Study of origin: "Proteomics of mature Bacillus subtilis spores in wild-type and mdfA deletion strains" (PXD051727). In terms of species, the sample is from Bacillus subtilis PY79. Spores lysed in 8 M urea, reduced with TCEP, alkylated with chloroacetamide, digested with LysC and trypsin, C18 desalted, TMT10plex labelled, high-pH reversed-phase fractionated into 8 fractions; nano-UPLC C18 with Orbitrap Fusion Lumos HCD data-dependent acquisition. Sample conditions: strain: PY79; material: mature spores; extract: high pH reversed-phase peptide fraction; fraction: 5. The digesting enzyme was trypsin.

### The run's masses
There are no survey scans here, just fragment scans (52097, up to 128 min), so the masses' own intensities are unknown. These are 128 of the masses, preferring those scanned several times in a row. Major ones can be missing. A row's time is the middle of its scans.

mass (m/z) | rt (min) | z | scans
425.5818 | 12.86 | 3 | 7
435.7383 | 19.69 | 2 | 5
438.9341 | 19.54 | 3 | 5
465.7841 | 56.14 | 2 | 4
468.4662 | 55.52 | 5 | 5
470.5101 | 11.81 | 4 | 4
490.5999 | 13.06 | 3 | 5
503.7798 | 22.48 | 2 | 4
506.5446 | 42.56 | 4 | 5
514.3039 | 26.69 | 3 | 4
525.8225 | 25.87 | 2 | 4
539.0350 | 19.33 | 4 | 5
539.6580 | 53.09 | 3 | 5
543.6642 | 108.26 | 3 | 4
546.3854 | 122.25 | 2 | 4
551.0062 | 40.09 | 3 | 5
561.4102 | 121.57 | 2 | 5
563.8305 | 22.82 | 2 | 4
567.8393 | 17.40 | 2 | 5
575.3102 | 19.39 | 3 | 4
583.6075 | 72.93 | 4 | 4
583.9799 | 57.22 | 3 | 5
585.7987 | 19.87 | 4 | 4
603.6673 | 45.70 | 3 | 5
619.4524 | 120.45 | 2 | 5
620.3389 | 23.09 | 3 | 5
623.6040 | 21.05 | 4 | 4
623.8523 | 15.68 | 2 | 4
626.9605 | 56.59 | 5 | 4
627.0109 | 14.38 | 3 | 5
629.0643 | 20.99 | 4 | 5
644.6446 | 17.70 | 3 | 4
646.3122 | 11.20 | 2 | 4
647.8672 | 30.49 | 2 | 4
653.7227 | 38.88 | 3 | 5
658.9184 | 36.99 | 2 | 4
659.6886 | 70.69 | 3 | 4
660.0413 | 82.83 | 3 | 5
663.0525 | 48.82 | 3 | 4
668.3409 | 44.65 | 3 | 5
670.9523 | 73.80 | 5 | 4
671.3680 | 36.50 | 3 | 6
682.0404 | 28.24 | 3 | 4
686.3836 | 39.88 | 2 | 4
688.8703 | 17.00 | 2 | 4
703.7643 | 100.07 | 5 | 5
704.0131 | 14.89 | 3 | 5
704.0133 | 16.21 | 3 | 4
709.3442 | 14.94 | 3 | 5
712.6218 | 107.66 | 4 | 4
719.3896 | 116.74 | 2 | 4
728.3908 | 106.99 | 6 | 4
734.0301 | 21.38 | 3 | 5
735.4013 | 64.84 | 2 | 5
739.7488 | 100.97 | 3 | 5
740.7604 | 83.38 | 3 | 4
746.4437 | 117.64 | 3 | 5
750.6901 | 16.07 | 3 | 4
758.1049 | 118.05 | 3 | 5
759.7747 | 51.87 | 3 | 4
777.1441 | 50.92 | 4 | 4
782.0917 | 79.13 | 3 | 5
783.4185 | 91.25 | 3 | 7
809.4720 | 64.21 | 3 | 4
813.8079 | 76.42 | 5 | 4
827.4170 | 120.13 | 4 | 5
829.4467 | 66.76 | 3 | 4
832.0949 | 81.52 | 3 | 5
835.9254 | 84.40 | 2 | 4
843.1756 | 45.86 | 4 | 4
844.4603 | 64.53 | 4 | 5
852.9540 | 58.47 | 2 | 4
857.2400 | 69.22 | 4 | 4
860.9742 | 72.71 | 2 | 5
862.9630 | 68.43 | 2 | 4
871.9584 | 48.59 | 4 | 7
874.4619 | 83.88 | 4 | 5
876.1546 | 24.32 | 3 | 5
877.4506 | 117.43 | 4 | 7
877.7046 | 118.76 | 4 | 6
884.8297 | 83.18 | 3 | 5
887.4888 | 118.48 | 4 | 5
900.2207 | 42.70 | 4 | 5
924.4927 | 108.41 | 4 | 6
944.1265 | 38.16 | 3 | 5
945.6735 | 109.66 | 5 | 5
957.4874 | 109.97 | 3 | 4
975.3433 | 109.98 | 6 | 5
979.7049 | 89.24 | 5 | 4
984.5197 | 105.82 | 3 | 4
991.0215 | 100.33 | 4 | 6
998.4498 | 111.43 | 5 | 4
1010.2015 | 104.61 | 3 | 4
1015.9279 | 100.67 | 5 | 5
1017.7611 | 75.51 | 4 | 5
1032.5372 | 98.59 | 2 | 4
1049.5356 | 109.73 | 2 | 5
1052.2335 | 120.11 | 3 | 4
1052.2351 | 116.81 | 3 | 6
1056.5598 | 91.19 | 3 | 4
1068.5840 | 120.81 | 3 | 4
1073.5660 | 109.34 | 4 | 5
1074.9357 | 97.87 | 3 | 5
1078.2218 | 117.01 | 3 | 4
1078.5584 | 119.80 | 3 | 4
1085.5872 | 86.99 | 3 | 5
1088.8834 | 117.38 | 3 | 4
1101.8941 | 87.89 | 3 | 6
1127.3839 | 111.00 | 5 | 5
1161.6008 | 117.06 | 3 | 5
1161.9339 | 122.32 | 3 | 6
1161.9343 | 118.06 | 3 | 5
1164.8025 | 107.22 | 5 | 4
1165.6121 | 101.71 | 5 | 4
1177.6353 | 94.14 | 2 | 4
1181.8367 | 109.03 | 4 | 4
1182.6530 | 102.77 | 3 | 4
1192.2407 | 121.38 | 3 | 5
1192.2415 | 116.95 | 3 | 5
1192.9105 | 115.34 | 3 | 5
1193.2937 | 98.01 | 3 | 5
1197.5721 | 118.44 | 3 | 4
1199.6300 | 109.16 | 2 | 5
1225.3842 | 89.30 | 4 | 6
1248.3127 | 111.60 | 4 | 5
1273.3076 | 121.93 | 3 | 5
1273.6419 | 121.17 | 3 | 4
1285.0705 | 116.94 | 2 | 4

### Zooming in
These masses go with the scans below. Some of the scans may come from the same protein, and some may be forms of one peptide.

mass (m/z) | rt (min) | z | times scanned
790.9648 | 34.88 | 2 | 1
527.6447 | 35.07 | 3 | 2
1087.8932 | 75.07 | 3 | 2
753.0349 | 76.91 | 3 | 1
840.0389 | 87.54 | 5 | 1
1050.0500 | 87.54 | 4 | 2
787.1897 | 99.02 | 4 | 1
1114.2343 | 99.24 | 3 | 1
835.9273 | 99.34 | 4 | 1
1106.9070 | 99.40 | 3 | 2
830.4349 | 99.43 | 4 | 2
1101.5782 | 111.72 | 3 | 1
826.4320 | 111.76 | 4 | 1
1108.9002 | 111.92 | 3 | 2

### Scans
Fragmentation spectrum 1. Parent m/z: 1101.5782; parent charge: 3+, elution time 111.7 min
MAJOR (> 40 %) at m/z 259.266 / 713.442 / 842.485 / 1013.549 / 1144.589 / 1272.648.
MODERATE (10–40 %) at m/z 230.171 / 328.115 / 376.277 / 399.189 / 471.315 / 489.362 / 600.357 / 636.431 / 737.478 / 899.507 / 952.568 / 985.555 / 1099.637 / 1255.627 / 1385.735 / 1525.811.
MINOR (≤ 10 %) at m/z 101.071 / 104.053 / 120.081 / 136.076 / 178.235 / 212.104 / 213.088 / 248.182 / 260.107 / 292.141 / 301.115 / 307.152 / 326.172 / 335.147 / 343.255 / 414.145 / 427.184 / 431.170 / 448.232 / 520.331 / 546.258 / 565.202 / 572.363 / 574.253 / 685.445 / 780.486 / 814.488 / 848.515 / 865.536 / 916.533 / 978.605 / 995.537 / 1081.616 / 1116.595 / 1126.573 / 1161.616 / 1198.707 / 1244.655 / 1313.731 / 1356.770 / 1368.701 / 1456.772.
Peptide: [TMT6plex]-LQELEGNMQIAASYPDDVFSQTFLK[TMT6plex] - very likely, 90%
Peaks accounted for:
101.071  imm Q
104.053  imm M
120.081  imm F
136.076  imm Y
213.088  int. PD
230.171  tag ion
260.107  int. MQ
301.115  int. EGN
328.115  int. PDD
343.255  b1
376.277  y1
427.184  int. PDDV
431.170  int. GNMQ
471.315  b2
489.362  y2
572.363  a3
574.253  int. PDDVF
600.357  b3
636.431  y3
685.445  a4
713.442  b4
737.478  y4
814.488  a5
842.485  b5
848.515  y5-NH3
865.536  y5
899.507  b6
952.568  y6
985.555  a7
995.537  b7-H2O
1013.549  b7
1099.637  y7
1116.595  a8
1126.573  b8-H2O
1144.589  b8
1198.707  y8
1244.655  a9
1255.627  b9-NH3
1272.648  b9
1313.731  y9
1368.701  b10-NH3
1385.735  b10
1456.772  b11
1525.811  y11

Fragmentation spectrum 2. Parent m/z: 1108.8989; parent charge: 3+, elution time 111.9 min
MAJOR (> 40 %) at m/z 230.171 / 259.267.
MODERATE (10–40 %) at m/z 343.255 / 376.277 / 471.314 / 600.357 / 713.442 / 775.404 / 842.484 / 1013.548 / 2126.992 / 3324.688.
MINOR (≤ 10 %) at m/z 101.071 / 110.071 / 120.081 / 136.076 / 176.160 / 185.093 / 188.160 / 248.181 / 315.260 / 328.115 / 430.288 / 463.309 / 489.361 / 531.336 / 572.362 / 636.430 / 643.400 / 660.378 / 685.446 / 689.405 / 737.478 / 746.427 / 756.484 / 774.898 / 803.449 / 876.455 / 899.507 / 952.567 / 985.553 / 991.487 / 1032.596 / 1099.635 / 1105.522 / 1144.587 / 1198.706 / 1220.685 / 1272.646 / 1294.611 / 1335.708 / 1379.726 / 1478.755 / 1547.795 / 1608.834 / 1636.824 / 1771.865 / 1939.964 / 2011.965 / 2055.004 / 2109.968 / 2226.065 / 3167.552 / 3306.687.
Compared with scan 1, the neutral mass is about 21.96 Da heavier. Shared peaks include scan 1's b9, y1, y2, y3, y4, y6, y7 and y8. Moved by the same mass: that scan's y11 to 1547.795.
Peptide: [TMT6plex]-LQELEGNMQIAASYPDDVFSQTFLK[TMT6plex] + a sodium ion in place of a proton (+21.982 Da) (site open) - very likely, 90%
Peaks accounted for:
101.071  imm Q
120.081  imm F
136.076  imm Y
230.171  tag ion
315.260  a1
343.255  b1
376.277  y1
471.314  b2
489.361  y2
572.362  a3
600.357  b3
636.430  y3
685.446  a4
713.442  b4
737.478  y4
842.484  b5
899.507  b6
952.567  y6
985.553  a7
1013.548  b7
1099.635  y7
1144.587  b8
1198.706  y8
1272.646  b9
1547.795  y11
1939.964  y15
2011.965  b16
2109.968  b17-NH3
2126.992  b17
2226.065  b18
3324.688  prec

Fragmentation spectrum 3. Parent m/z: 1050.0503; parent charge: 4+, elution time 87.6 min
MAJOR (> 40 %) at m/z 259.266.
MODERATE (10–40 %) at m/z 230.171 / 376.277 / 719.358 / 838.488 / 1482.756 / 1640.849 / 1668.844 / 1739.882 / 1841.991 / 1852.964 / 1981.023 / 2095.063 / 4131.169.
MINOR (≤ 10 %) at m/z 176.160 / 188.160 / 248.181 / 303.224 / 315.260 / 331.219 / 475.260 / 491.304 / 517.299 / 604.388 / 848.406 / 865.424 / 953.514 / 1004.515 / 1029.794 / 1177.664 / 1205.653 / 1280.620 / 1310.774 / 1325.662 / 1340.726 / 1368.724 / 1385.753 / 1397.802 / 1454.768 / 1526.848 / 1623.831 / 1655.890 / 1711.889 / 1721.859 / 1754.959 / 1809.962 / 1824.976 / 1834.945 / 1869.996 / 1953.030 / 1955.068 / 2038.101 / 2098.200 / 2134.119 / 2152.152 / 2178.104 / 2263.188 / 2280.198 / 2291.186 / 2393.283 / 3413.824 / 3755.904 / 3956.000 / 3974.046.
Peptide: [TMT6plex]-TWSDEK[TMT6plex]YNWALQNM[Oxidation]ISVEESK[TMT6plex]DSFLDK[TMT6plex] isolated at M+1 - near certain, 98%
Peaks accounted for:
230.171  tag ion
303.224  a1
331.219  b1
376.277  y1
491.304  y2
517.299  b2
604.388  y3
719.358  b4
838.488  y5
848.406  b5
953.514  y6
1177.664  a6
1205.653  b6
1310.774  y7
1340.726  a7
1368.724  b7
1397.802  y8
1454.768  a8
1482.756  b8
1526.848  y9
1640.849  a9
1655.890  y10
1668.844  b9
1711.889  a10
1721.859  b10-H2O
1739.882  b10
1754.959  y11
1824.976  y12-NH3
1834.945  b11-H2O
1841.991  y12
1852.964  b11
1953.030  a12
1955.068  y13
1981.023  b12
2038.101  y14-CH4SO
2095.063  b13
2152.152  y15-CH4SO
2178.104  b14-CH4SO
2291.186  b15-CH4SO
3413.824  y23-CH4SO

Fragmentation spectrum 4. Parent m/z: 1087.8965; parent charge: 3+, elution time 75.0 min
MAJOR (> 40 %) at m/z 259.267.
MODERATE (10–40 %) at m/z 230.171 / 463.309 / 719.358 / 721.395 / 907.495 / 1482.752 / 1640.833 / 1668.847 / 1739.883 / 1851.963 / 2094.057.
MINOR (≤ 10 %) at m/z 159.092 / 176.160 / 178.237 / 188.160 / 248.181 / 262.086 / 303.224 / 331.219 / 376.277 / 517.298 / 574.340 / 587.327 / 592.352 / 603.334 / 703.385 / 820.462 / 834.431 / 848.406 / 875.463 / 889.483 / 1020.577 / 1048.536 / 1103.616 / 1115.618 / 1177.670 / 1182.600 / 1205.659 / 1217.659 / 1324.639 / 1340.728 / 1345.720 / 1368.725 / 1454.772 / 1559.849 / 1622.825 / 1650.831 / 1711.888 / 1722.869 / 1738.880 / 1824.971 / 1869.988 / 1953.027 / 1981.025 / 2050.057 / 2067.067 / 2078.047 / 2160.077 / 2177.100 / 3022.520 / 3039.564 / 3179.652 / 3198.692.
Peptide: [TMT6plex]-TWSDEK[TMT6plex]YNWALQNM[Oxidation]ISVEESK[TMT6plex] - near certain, 99%
Peaks accounted for:
159.092  imm W
230.171  tag ion
262.086  int. NM[Oxidation]
303.224  a1
331.219  b1
376.277  y1
463.309  y2
517.298  b2
574.340  y3-H2O
592.352  y3
603.334  b6++
703.385  y4-H2O
719.358  b4
721.395  y4
820.462  y5
848.406  b5
889.483  y6-H2O
907.495  y6
1020.577  y7
1103.616  y8-CH4SO
1177.670  a6
1205.659  b6
1217.659  y9-CH4SO
1340.728  a7
1345.720  y10-CH4SO
1368.725  b7
1650.831  b9-H2O
1668.847  b9
1711.888  a10
1722.869  b10-NH3
1739.883  b10
1953.027  a12
1981.025  b12
2078.047  b13-NH3

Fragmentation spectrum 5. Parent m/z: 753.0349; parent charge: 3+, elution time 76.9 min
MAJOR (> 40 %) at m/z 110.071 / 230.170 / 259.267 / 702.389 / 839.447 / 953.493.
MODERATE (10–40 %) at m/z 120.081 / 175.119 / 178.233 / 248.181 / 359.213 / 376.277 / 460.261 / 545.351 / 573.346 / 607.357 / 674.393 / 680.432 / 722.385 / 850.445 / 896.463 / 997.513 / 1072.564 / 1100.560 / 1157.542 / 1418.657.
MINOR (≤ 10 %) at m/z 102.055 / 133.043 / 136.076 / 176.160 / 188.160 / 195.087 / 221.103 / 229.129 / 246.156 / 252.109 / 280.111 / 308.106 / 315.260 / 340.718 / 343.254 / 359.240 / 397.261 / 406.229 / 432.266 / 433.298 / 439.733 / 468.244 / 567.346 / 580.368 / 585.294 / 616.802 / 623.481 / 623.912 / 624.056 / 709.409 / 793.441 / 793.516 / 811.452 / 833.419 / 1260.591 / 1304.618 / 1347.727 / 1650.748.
Peptide: [TMT6plex]-ETLEHGGFC[Carbamidomethyl]FQDFTLAR - near certain, 99%
Peaks accounted for:
102.055  imm E
110.071  imm H
120.081  imm F
133.043  imm C(cam)
175.119  y1
195.087  int. HG
229.129  y2-NH3
230.170  tag ion
246.156  y2
252.109  int. HGG
280.111  int. FC[Carbamidomethyl]-CO
308.106  int. FC[Carbamidomethyl]
359.213  b1
359.240  y3
432.266  a2
439.733  b6-H2O++
460.261  b2
468.244  b7-H2O++
545.351  a3
573.346  b3
607.357  y5
674.393  a4
702.389  b4
722.385  y6
811.452  a5
833.419  y7-NH3
839.447  b5
850.445  y7
896.463  b6
953.493  b7
997.513  y8
1072.564  a8
1100.560  b8
1157.542  y9
1260.591  b9
1304.618  y10
1418.657  y12
1650.748  b12

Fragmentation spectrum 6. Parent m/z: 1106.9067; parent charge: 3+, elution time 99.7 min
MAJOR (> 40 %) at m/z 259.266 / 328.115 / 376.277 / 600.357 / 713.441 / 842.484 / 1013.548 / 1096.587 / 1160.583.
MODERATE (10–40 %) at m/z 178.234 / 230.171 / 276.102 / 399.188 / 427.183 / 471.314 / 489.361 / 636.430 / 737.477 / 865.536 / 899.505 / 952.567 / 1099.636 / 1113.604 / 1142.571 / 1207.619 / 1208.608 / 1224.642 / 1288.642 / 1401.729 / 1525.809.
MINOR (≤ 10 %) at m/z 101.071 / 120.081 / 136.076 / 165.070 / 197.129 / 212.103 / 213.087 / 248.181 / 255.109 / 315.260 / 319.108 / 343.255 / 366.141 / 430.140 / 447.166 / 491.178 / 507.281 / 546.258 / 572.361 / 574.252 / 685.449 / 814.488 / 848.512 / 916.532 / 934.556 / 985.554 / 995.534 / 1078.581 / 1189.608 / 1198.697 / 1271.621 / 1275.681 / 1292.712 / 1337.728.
Relative to scan 1, the neutral mass is about 15.99 Da heavier. Recurring here: that scan's y2, y3, y4, y5, y6, y7, y8 and y11. Shifted by that mass: scan 1's b8 to 1160.583, b9 to 1288.642, b10 to 1401.729.
Peptide: [TMT6plex]-LQELEGNM[Oxidation]QIAASYPDDVFSQTFLK[TMT6plex] - near certain, 99%
Peaks accounted for:
101.071  imm Q
120.081  imm F
136.076  imm Y
213.087  int. PD
230.171  tag ion
276.102  int. M[Oxidation]Q
315.260  a1
319.108  int. GNM[Oxidation]
328.115  int. PDD
343.255  b1
376.277  y1
427.183  int. PDDV
447.166  int. GNM[Oxidation]Q
471.314  b2
489.361  y2
491.178  int. YPDD
572.361  a3
574.252  int. PDDVF
600.357  b3
636.430  y3
685.449  a4
713.441  b4
737.477  y4
814.488  a5
842.484  b5
848.512  y5-NH3
865.536  y5
899.505  b6
934.556  y6-H2O
952.567  y6
985.554  a7
995.534  b7-H2O
1013.548  b7
1096.587  b8-CH4SO
1099.636  y7
1142.571  b8-H2O
1160.583  b8
1198.697  y8
1224.642  b9-CH4SO
1271.621  b9-NH3
1288.642  b9
1337.728  b10-CH4SO
1401.729  b10
1525.809  y11

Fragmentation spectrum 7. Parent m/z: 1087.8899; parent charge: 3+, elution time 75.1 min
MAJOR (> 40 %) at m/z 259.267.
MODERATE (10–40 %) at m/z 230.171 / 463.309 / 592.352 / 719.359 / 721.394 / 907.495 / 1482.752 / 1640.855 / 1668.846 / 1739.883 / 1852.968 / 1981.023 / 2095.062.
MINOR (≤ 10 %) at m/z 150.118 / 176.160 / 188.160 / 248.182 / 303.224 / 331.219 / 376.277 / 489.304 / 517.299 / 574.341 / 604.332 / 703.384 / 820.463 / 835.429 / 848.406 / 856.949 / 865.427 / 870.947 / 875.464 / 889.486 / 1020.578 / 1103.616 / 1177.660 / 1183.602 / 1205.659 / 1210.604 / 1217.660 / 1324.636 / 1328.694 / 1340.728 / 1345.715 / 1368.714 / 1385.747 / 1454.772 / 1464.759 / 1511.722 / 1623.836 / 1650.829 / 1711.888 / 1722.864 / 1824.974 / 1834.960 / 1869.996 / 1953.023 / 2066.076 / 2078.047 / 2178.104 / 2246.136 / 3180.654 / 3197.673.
Same precursor as scan 4 and at about the same time. Recurring here: that scan's b12, y1, y2, y3, y4, y5, y6 and y7.
Peptide: [TMT6plex]-TWSDEK[TMT6plex]YNWALQNM[Oxidation]ISVEESK[TMT6plex] - near certain, 99%
Peaks accounted for:
230.171  tag ion
303.224  a1
331.219  b1
376.277  y1
463.309  y2
489.304  a2
517.299  b2
574.341  y3-H2O
592.352  y3
604.332  b3
703.384  y4-H2O
719.359  b4
721.394  y4
820.463  y5
848.406  b5
889.486  y6-H2O
907.495  y6
1020.578  y7
1103.616  y8-CH4SO
1177.660  a6
1205.659  b6
1217.660  y9-CH4SO
1340.728  a7
1345.715  y10-CH4SO
1368.714  b7
1464.759  b8-H2O
1640.855  a9
1650.829  b9-H2O
1668.846  b9
1711.888  a10
1722.864  b10-NH3
1739.883  b10
1824.974  a11
1834.960  b11-H2O
1852.968  b11
1953.023  a12
1981.023  b12
2078.047  b13-NH3
2095.062  b13
2178.104  b14-CH4SO

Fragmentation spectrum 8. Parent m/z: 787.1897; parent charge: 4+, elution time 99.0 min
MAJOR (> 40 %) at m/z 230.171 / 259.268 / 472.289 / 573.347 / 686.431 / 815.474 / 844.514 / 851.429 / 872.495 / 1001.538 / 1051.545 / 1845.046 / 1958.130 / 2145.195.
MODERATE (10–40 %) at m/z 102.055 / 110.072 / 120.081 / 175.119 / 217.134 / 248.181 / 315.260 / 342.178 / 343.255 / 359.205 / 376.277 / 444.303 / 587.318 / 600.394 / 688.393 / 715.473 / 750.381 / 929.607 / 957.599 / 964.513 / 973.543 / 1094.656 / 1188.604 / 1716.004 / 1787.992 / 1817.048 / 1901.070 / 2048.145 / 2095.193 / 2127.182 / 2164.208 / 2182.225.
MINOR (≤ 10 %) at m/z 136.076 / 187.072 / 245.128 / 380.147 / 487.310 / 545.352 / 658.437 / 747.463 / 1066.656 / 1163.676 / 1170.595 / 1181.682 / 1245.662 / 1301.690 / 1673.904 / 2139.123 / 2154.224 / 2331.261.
Peptide: [TMT6plex]-LTEIEGEPFLK[TMT6plex]ELHSITYDLPSR - very likely, 90%
Peaks accounted for:
102.055  imm E
110.072  imm H
120.081  imm F
136.076  imm Y
175.119  y1
187.072  int. EG
230.171  tag ion
245.128  y2-NH3
315.260  a1
342.178  y3-NH3
343.255  b1
359.205  y3
380.147  int. TYD
444.303  b2
472.289  y4
487.310  int. K[TMT6plex]E
545.352  a3
573.347  b3
587.318  y5
600.394  int. LK[TMT6plex]E
658.437  a4
686.431  b4
715.473  int. PFLK[TMT6plex]
747.463  int. FLK[TMT6plex]E
750.381  y6
815.474  b5
844.514  int. PFLK[TMT6plex]E
851.429  y7
872.495  b6
957.599  int. PFLK[TMT6plex]EL
964.513  y8
973.543  a7
1001.538  b7
1051.545  y9
1170.595  y10-H2O
1188.604  y10
1245.662  b9
1301.690  y11
1716.004  b11
1787.992  y13
1817.048  a12
1845.046  b12
1901.070  y14
1958.130  b13
2048.145  y15
2095.193  b14
2127.182  y16-H2O
2145.195  y16
2154.224  a15
2164.208  b15-H2O
2182.225  b15
2331.261  y18

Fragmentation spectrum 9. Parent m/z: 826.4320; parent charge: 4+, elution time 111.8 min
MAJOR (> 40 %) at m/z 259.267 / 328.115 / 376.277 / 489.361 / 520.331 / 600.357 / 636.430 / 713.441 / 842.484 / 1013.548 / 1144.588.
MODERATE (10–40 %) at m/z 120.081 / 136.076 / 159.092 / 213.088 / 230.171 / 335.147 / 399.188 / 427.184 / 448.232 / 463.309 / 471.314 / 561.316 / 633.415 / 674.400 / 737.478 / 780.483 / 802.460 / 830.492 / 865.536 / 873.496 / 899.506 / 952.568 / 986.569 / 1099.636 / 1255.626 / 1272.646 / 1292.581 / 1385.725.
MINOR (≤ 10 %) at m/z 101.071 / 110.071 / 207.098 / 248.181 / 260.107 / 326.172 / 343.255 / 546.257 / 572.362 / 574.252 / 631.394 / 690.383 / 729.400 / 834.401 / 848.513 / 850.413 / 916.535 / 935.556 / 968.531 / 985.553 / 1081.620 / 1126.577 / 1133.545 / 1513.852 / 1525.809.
Same neutral mass as scan 1, at another charge and at about the same time. Recurring here: scan 1's y1, y2, y3, y4, y5, y6, y7 and y11.
Peptide: [TMT6plex]-LQELEGNMQIAASYPDDVFSQTFLK[TMT6plex] - near certain, 99%
Peaks accounted for:
101.071  imm Q
120.081  imm F
136.076  imm Y
213.088  int. PD
230.171  tag ion
260.107  int. MQ
328.115  int. PDD
343.255  b1
376.277  y1
427.184  int. PDDV
471.314  b2
489.361  y2
572.362  a3
574.252  int. PDDVF
600.357  b3
636.430  y3
713.441  b4
737.478  y4
842.484  b5
848.513  y5-NH3
865.536  y5
899.506  b6
952.568  y6
985.553  a7
1013.548  b7
1081.620  y7-H2O
1099.636  y7
1126.577  b8-H2O
1144.588  b8
1255.626  b9-NH3
1272.646  b9
1385.725  b10
1525.809  y11

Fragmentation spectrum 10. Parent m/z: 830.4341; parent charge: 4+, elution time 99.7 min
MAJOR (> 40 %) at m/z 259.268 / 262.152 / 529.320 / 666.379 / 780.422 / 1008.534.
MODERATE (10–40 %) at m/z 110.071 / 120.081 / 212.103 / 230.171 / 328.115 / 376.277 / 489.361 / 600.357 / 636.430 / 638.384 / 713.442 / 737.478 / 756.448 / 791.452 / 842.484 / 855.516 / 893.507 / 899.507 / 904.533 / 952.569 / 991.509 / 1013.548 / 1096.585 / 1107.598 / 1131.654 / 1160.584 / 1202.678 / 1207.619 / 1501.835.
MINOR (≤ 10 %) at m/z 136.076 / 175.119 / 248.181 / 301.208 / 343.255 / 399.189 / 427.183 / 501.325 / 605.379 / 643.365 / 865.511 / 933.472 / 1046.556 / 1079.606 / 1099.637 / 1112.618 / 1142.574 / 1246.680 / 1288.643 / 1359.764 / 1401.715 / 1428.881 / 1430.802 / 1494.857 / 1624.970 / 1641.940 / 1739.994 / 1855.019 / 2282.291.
The same neutral mass as scan 6, at another charge and at about the same time. The peaks in common include scan 6's b9, b10, y1, y2, y3, y4, y6 and y7.
Peptide: [TMT6plex]-LQELEGNM[Oxidation]QIAASYPDDVFSQTFLK[TMT6plex] - very likely, 90%
Peaks accounted for:
120.081  imm F
136.076  imm Y
230.171  tag ion
328.115  int. PDD
343.255  b1
376.277  y1
427.183  int. PDDV
489.361  y2
600.357  b3
636.430  y3
713.442  b4
737.478  y4
842.484  b5
899.507  b6
952.569  y6
1013.548  b7
1096.585  b8-CH4SO
1099.637  y7
1142.574  b8-H2O
1160.584  b8
1288.643  b9
1401.715  b10

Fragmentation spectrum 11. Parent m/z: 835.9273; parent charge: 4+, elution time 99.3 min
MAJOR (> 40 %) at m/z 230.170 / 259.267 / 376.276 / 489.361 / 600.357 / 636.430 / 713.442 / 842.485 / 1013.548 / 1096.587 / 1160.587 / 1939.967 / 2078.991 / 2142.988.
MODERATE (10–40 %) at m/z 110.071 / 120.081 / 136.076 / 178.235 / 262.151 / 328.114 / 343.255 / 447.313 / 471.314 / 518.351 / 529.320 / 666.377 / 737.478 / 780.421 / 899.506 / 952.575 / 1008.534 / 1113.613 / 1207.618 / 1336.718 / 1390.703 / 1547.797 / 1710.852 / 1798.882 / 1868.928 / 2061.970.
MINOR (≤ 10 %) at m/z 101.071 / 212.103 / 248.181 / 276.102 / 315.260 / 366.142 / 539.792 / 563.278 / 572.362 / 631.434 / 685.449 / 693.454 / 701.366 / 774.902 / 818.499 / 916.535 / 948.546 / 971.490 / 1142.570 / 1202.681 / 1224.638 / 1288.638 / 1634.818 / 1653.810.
Compared with scan 2, the neutral mass is about 16.01 Da heavier. The peaks in common include scan 2's b7, y1, y2, y3, y4, y6, y11 and y15. Moved by the same mass: scan 2's b8 to 1160.587, b9 to 1288.638, b17 to 2142.988.
Peptide: [TMT6plex]-LQELEGNM[Oxidation]QIAASYPDDVFSQTFLK[TMT6plex] with a sodium ion in place of a proton (+21.982 Da) (unlocalised) - very likely, 90%
Peaks accounted for:
101.071  imm Q
120.081  imm F
136.076  imm Y
230.170  tag ion
276.102  int. M[Oxidation]Q
315.260  a1
343.255  b1
376.276  y1
471.314  b2
489.361  y2
572.362  a3
600.357  b3
636.430  y3
685.449  a4
713.442  b4
737.478  y4
842.485  b5
899.506  b6
952.575  y6
1013.548  b7
1096.587  b8-CH4SO
1142.570  b8-H2O
1160.587  b8
1224.638  b9-CH4SO
1288.638  b9
1547.797  y11
1710.852  y12
1868.928  y14
1939.967  y15
2078.991  b17-CH4SO
2142.988  b17

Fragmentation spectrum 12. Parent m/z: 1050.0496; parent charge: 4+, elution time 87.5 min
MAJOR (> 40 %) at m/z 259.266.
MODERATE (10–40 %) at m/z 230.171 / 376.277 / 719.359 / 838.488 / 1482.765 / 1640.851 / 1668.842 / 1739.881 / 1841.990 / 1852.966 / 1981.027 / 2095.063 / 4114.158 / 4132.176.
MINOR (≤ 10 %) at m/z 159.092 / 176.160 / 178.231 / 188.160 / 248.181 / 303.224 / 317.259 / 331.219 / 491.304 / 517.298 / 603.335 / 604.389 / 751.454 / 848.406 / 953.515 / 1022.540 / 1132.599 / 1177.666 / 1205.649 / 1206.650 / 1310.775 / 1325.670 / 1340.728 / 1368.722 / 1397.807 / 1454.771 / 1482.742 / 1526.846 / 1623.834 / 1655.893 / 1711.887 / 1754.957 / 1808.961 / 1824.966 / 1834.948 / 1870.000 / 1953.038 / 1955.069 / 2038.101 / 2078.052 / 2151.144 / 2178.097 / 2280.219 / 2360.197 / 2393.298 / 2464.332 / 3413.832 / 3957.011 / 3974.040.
Peptide: [TMT6plex]-TWSDEK[TMT6plex]YNWALQNM[Oxidation]ISVEESK[TMT6plex]DSFLDK[TMT6plex] isolated at M+1 - near certain, 98%
Peaks accounted for:
159.092  imm W
230.171  tag ion
303.224  a1
331.219  b1
376.277  y1
491.304  y2
517.298  b2
603.335  b6++
604.389  y3
719.359  b4
751.454  y4
838.488  y5
848.406  b5
953.515  y6
1177.666  a6
1205.649  b6
1206.650  b6 isotope
1310.775  y7
1340.728  a7
1368.722  b7
1397.807  y8
1454.771  a8
1482.765  b8
1526.846  y9
1640.851  a9
1655.893  y10
1668.842  b9
1711.887  a10
1739.881  b10
1754.957  y11
1824.966  y12-NH3
1834.948  b11-H2O
1841.990  y12
1852.966  b11
1953.038  a12
1955.069  y13
1981.027  b12
2078.052  b13-NH3
2095.063  b13
2178.097  b14-CH4SO
2280.219  y16-CH4SO
2393.298  y17-CH4SO
2464.332  y18-CH4SO
3413.832  y23-CH4SO

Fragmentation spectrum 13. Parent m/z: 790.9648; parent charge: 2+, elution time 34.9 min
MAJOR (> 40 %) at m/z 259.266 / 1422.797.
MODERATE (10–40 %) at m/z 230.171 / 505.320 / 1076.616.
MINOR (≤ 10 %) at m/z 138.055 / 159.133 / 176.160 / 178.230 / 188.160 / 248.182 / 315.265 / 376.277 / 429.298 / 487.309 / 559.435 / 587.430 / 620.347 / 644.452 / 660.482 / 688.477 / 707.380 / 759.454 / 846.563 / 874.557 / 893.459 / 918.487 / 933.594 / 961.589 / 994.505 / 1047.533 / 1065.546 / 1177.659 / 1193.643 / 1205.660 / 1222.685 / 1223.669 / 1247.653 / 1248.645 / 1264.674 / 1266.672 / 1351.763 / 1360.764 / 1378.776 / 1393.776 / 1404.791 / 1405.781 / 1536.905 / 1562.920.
Peptide: [TMT6plex]-K[TMT6plex]TWSDEK[TMT6plex] - near certain, 99%
Peaks accounted for:
230.171  tag ion
376.277  y1
487.309  y2-H2O
505.320  y2
559.435  a1
587.430  b1
620.347  y3
660.482  a2
688.477  b2
707.380  y4
846.563  a3
874.557  b3
893.459  y5
933.594  a4
961.589  b4
994.505  y6
1076.616  b5
1177.659  a6
1205.660  b6

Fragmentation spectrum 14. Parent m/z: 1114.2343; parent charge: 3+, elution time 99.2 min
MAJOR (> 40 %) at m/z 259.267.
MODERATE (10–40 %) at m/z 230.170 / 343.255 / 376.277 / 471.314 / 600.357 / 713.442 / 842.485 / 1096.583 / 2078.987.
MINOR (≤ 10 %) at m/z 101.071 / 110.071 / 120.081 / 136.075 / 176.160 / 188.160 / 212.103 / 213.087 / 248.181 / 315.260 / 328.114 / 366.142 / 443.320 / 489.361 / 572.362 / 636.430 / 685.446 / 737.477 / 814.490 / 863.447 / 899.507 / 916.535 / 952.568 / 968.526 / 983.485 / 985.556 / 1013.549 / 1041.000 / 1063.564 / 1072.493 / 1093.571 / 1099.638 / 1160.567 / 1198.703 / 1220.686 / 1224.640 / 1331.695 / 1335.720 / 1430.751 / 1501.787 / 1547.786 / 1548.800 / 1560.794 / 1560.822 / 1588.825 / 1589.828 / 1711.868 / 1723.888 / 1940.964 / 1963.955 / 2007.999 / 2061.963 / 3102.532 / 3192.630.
Same neutral mass as scan 11, in a different charge state and at about the same time. Shared peaks include that scan's b6, b7, y1, y2, y3, y4, y6 and y11.
Peptide: [TMT6plex]-LQELEGNM[Oxidation]QIAASYPDDVFSQTFLK[TMT6plex] with a sodium ion in place of a proton (+21.982 Da) (unlocalised) - very likely, 90%
Peaks accounted for:
101.071  imm Q
120.081  imm F
136.075  imm Y
230.170  tag ion
315.260  a1
343.255  b1
376.277  y1
443.320  a2
471.314  b2
489.361  y2
572.362  a3
600.357  b3
636.430  y3
685.446  a4
713.442  b4
737.477  y4
814.490  a5
842.485  b5
899.507  b6
952.568  y6
985.556  a7
1013.549  b7
1096.583  b8-CH4SO
1099.638  y7
1198.703  y8
1224.640  b9-CH4SO
1335.720  y9
1547.786  y11
1548.800  y11 isotope
2078.987  b17-CH4SO

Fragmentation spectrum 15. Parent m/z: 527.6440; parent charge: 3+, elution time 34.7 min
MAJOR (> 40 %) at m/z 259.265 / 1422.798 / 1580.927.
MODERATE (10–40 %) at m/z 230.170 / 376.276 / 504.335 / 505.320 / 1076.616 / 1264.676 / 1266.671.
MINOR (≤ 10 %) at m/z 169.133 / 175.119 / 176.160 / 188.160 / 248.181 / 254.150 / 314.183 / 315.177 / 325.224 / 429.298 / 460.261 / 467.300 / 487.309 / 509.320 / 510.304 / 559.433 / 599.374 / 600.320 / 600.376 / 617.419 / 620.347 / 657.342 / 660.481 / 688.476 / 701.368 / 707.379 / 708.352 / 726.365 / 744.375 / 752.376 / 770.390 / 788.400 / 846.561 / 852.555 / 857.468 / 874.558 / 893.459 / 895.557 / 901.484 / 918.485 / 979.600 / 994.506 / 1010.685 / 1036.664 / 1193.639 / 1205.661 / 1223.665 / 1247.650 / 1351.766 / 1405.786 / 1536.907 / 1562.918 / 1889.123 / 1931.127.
The same neutral mass as scan 13, at another charge and at about the same time. Shared peaks include that scan's b5, b6, y1, y2, y3, y4, y5 and y6.
Peptide: [TMT6plex]-K[TMT6plex]TWSDEK[TMT6plex] - near certain, 99%
Peaks accounted for:
230.170  tag ion
376.276  y1
487.309  y2-H2O
505.320  y2
559.433  a1
620.347  y3
660.481  a2
688.476  b2
707.379  y4
846.561  a3
874.558  b3
893.459  y5
994.506  y6
1076.616  b5
1205.661  b6
1580.927  prec

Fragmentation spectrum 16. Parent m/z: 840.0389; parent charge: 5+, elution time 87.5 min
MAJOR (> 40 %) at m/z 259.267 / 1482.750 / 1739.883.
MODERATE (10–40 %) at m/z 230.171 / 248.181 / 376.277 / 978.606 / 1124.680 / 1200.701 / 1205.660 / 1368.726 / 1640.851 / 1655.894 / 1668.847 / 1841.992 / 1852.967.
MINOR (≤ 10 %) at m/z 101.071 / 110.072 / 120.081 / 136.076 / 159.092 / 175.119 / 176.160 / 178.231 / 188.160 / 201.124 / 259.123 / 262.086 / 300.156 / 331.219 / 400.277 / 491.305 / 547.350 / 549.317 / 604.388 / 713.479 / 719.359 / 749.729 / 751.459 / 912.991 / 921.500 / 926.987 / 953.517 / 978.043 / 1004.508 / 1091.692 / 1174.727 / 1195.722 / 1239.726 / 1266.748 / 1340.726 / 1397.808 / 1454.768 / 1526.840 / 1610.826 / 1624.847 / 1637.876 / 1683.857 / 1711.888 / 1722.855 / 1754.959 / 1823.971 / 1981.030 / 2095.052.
Relative to scan 4, the neutral mass is about 934.49 Da heavier. Recurring here: that scan's b1, b4, b6, b7, b9, b10, b12 and y1. Moved by the same mass: scan 4's y2 to 1397.808 (y8 here), y3 to 1526.840 (y9 here), y4 to 1655.894 (y10 here), y5 to 1754.959 (y11 here), y6 to 1841.992 (y12 here).
Peptide: [TMT6plex]-TWSDEK[TMT6plex]YNWALQNM[Oxidation]ISVEESK[TMT6plex]DSFLDK[TMT6plex] - near certain, 99%
Peaks accounted for:
101.071  imm Q
120.081  imm F
136.076  imm Y
159.092  imm W
201.124  int. IS
230.171  tag ion
262.086  int. NM[Oxidation]
331.219  b1
376.277  y1
491.305  y2
604.388  y3
719.359  b4
751.459  y4
912.991  y12-NH3++
921.500  y12++
926.987  b11++
953.517  y6
978.043  y13++
1205.660  b6
1340.726  a7
1368.726  b7
1397.808  y8
1526.840  y9
1637.876  y10-H2O
1640.851  a9
1655.894  y10
1668.847  b9
1711.888  a10
1722.855  b10-NH3
1739.883  b10
1754.959  y11
1823.971  y12-H2O
1841.992  y12
1852.967  b11
1981.030  b12
2095.052  b13

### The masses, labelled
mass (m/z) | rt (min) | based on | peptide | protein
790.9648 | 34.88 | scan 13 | [TMT6plex]-K[TMT6plex]TWSDEK[TMT6plex] | cotS
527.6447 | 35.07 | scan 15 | [TMT6plex]-K[TMT6plex]TWSDEK[TMT6plex] | cotS
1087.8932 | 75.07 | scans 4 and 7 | [TMT6plex]-TWSDEK[TMT6plex]YNWALQNM[Oxidation]ISVEESK[TMT6plex] | cotS
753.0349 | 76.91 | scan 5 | [TMT6plex]-ETLEHGGFC[Carbamidomethyl]FQDFTLAR | cotS
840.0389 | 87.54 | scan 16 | [TMT6plex]-TWSDEK[TMT6plex]YNWALQNM[Oxidation]ISVEESK[TMT6plex]DSFLDK[TMT6plex] | cotS
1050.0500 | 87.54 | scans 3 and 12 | [TMT6plex]-TWSDEK[TMT6plex]YNWALQNM[Oxidation]ISVEESK[TMT6plex]DSFLDK[TMT6plex] isolated at M+1 | cotS
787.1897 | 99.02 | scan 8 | [TMT6plex]-LTEIEGEPFLK[TMT6plex]ELHSITYDLPSR | cotS
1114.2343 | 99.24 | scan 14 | [TMT6plex]-LQELEGNM[Oxidation]QIAASYPDDVFSQTFLK[TMT6plex] plus a sodium ion in place of a proton (+21.982 Da), site not determined | cotS
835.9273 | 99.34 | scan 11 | [TMT6plex]-LQELEGNM[Oxidation]QIAASYPDDVFSQTFLK[TMT6plex] + a sodium ion in place of a proton (+21.982 Da) (site open) | cotS
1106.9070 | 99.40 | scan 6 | [TMT6plex]-LQELEGNM[Oxidation]QIAASYPDDVFSQTFLK[TMT6plex] | cotS
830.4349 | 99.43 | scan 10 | [TMT6plex]-LQELEGNM[Oxidation]QIAASYPDDVFSQTFLK[TMT6plex] | cotS
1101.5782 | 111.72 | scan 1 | [TMT6plex]-LQELEGNMQIAASYPDDVFSQTFLK[TMT6plex] | cotS
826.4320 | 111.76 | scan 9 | [TMT6plex]-LQELEGNMQIAASYPDDVFSQTFLK[TMT6plex] | cotS
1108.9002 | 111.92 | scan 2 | [TMT6plex]-LQELEGNMQIAASYPDDVFSQTFLK[TMT6plex] + a sodium ion in place of a proton (+21.982 Da) (site open) | cotS

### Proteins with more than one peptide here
- Scans 1, 2, 3, 4, 5, 6, 7, 8, 9, 10, 11, 12, 13, 14, 15 and 16: 6 peptides of Spore coat protein S (cotS, P46914). These scans cover residues 154-178, 205-244 and 309-336 of its 351 residues.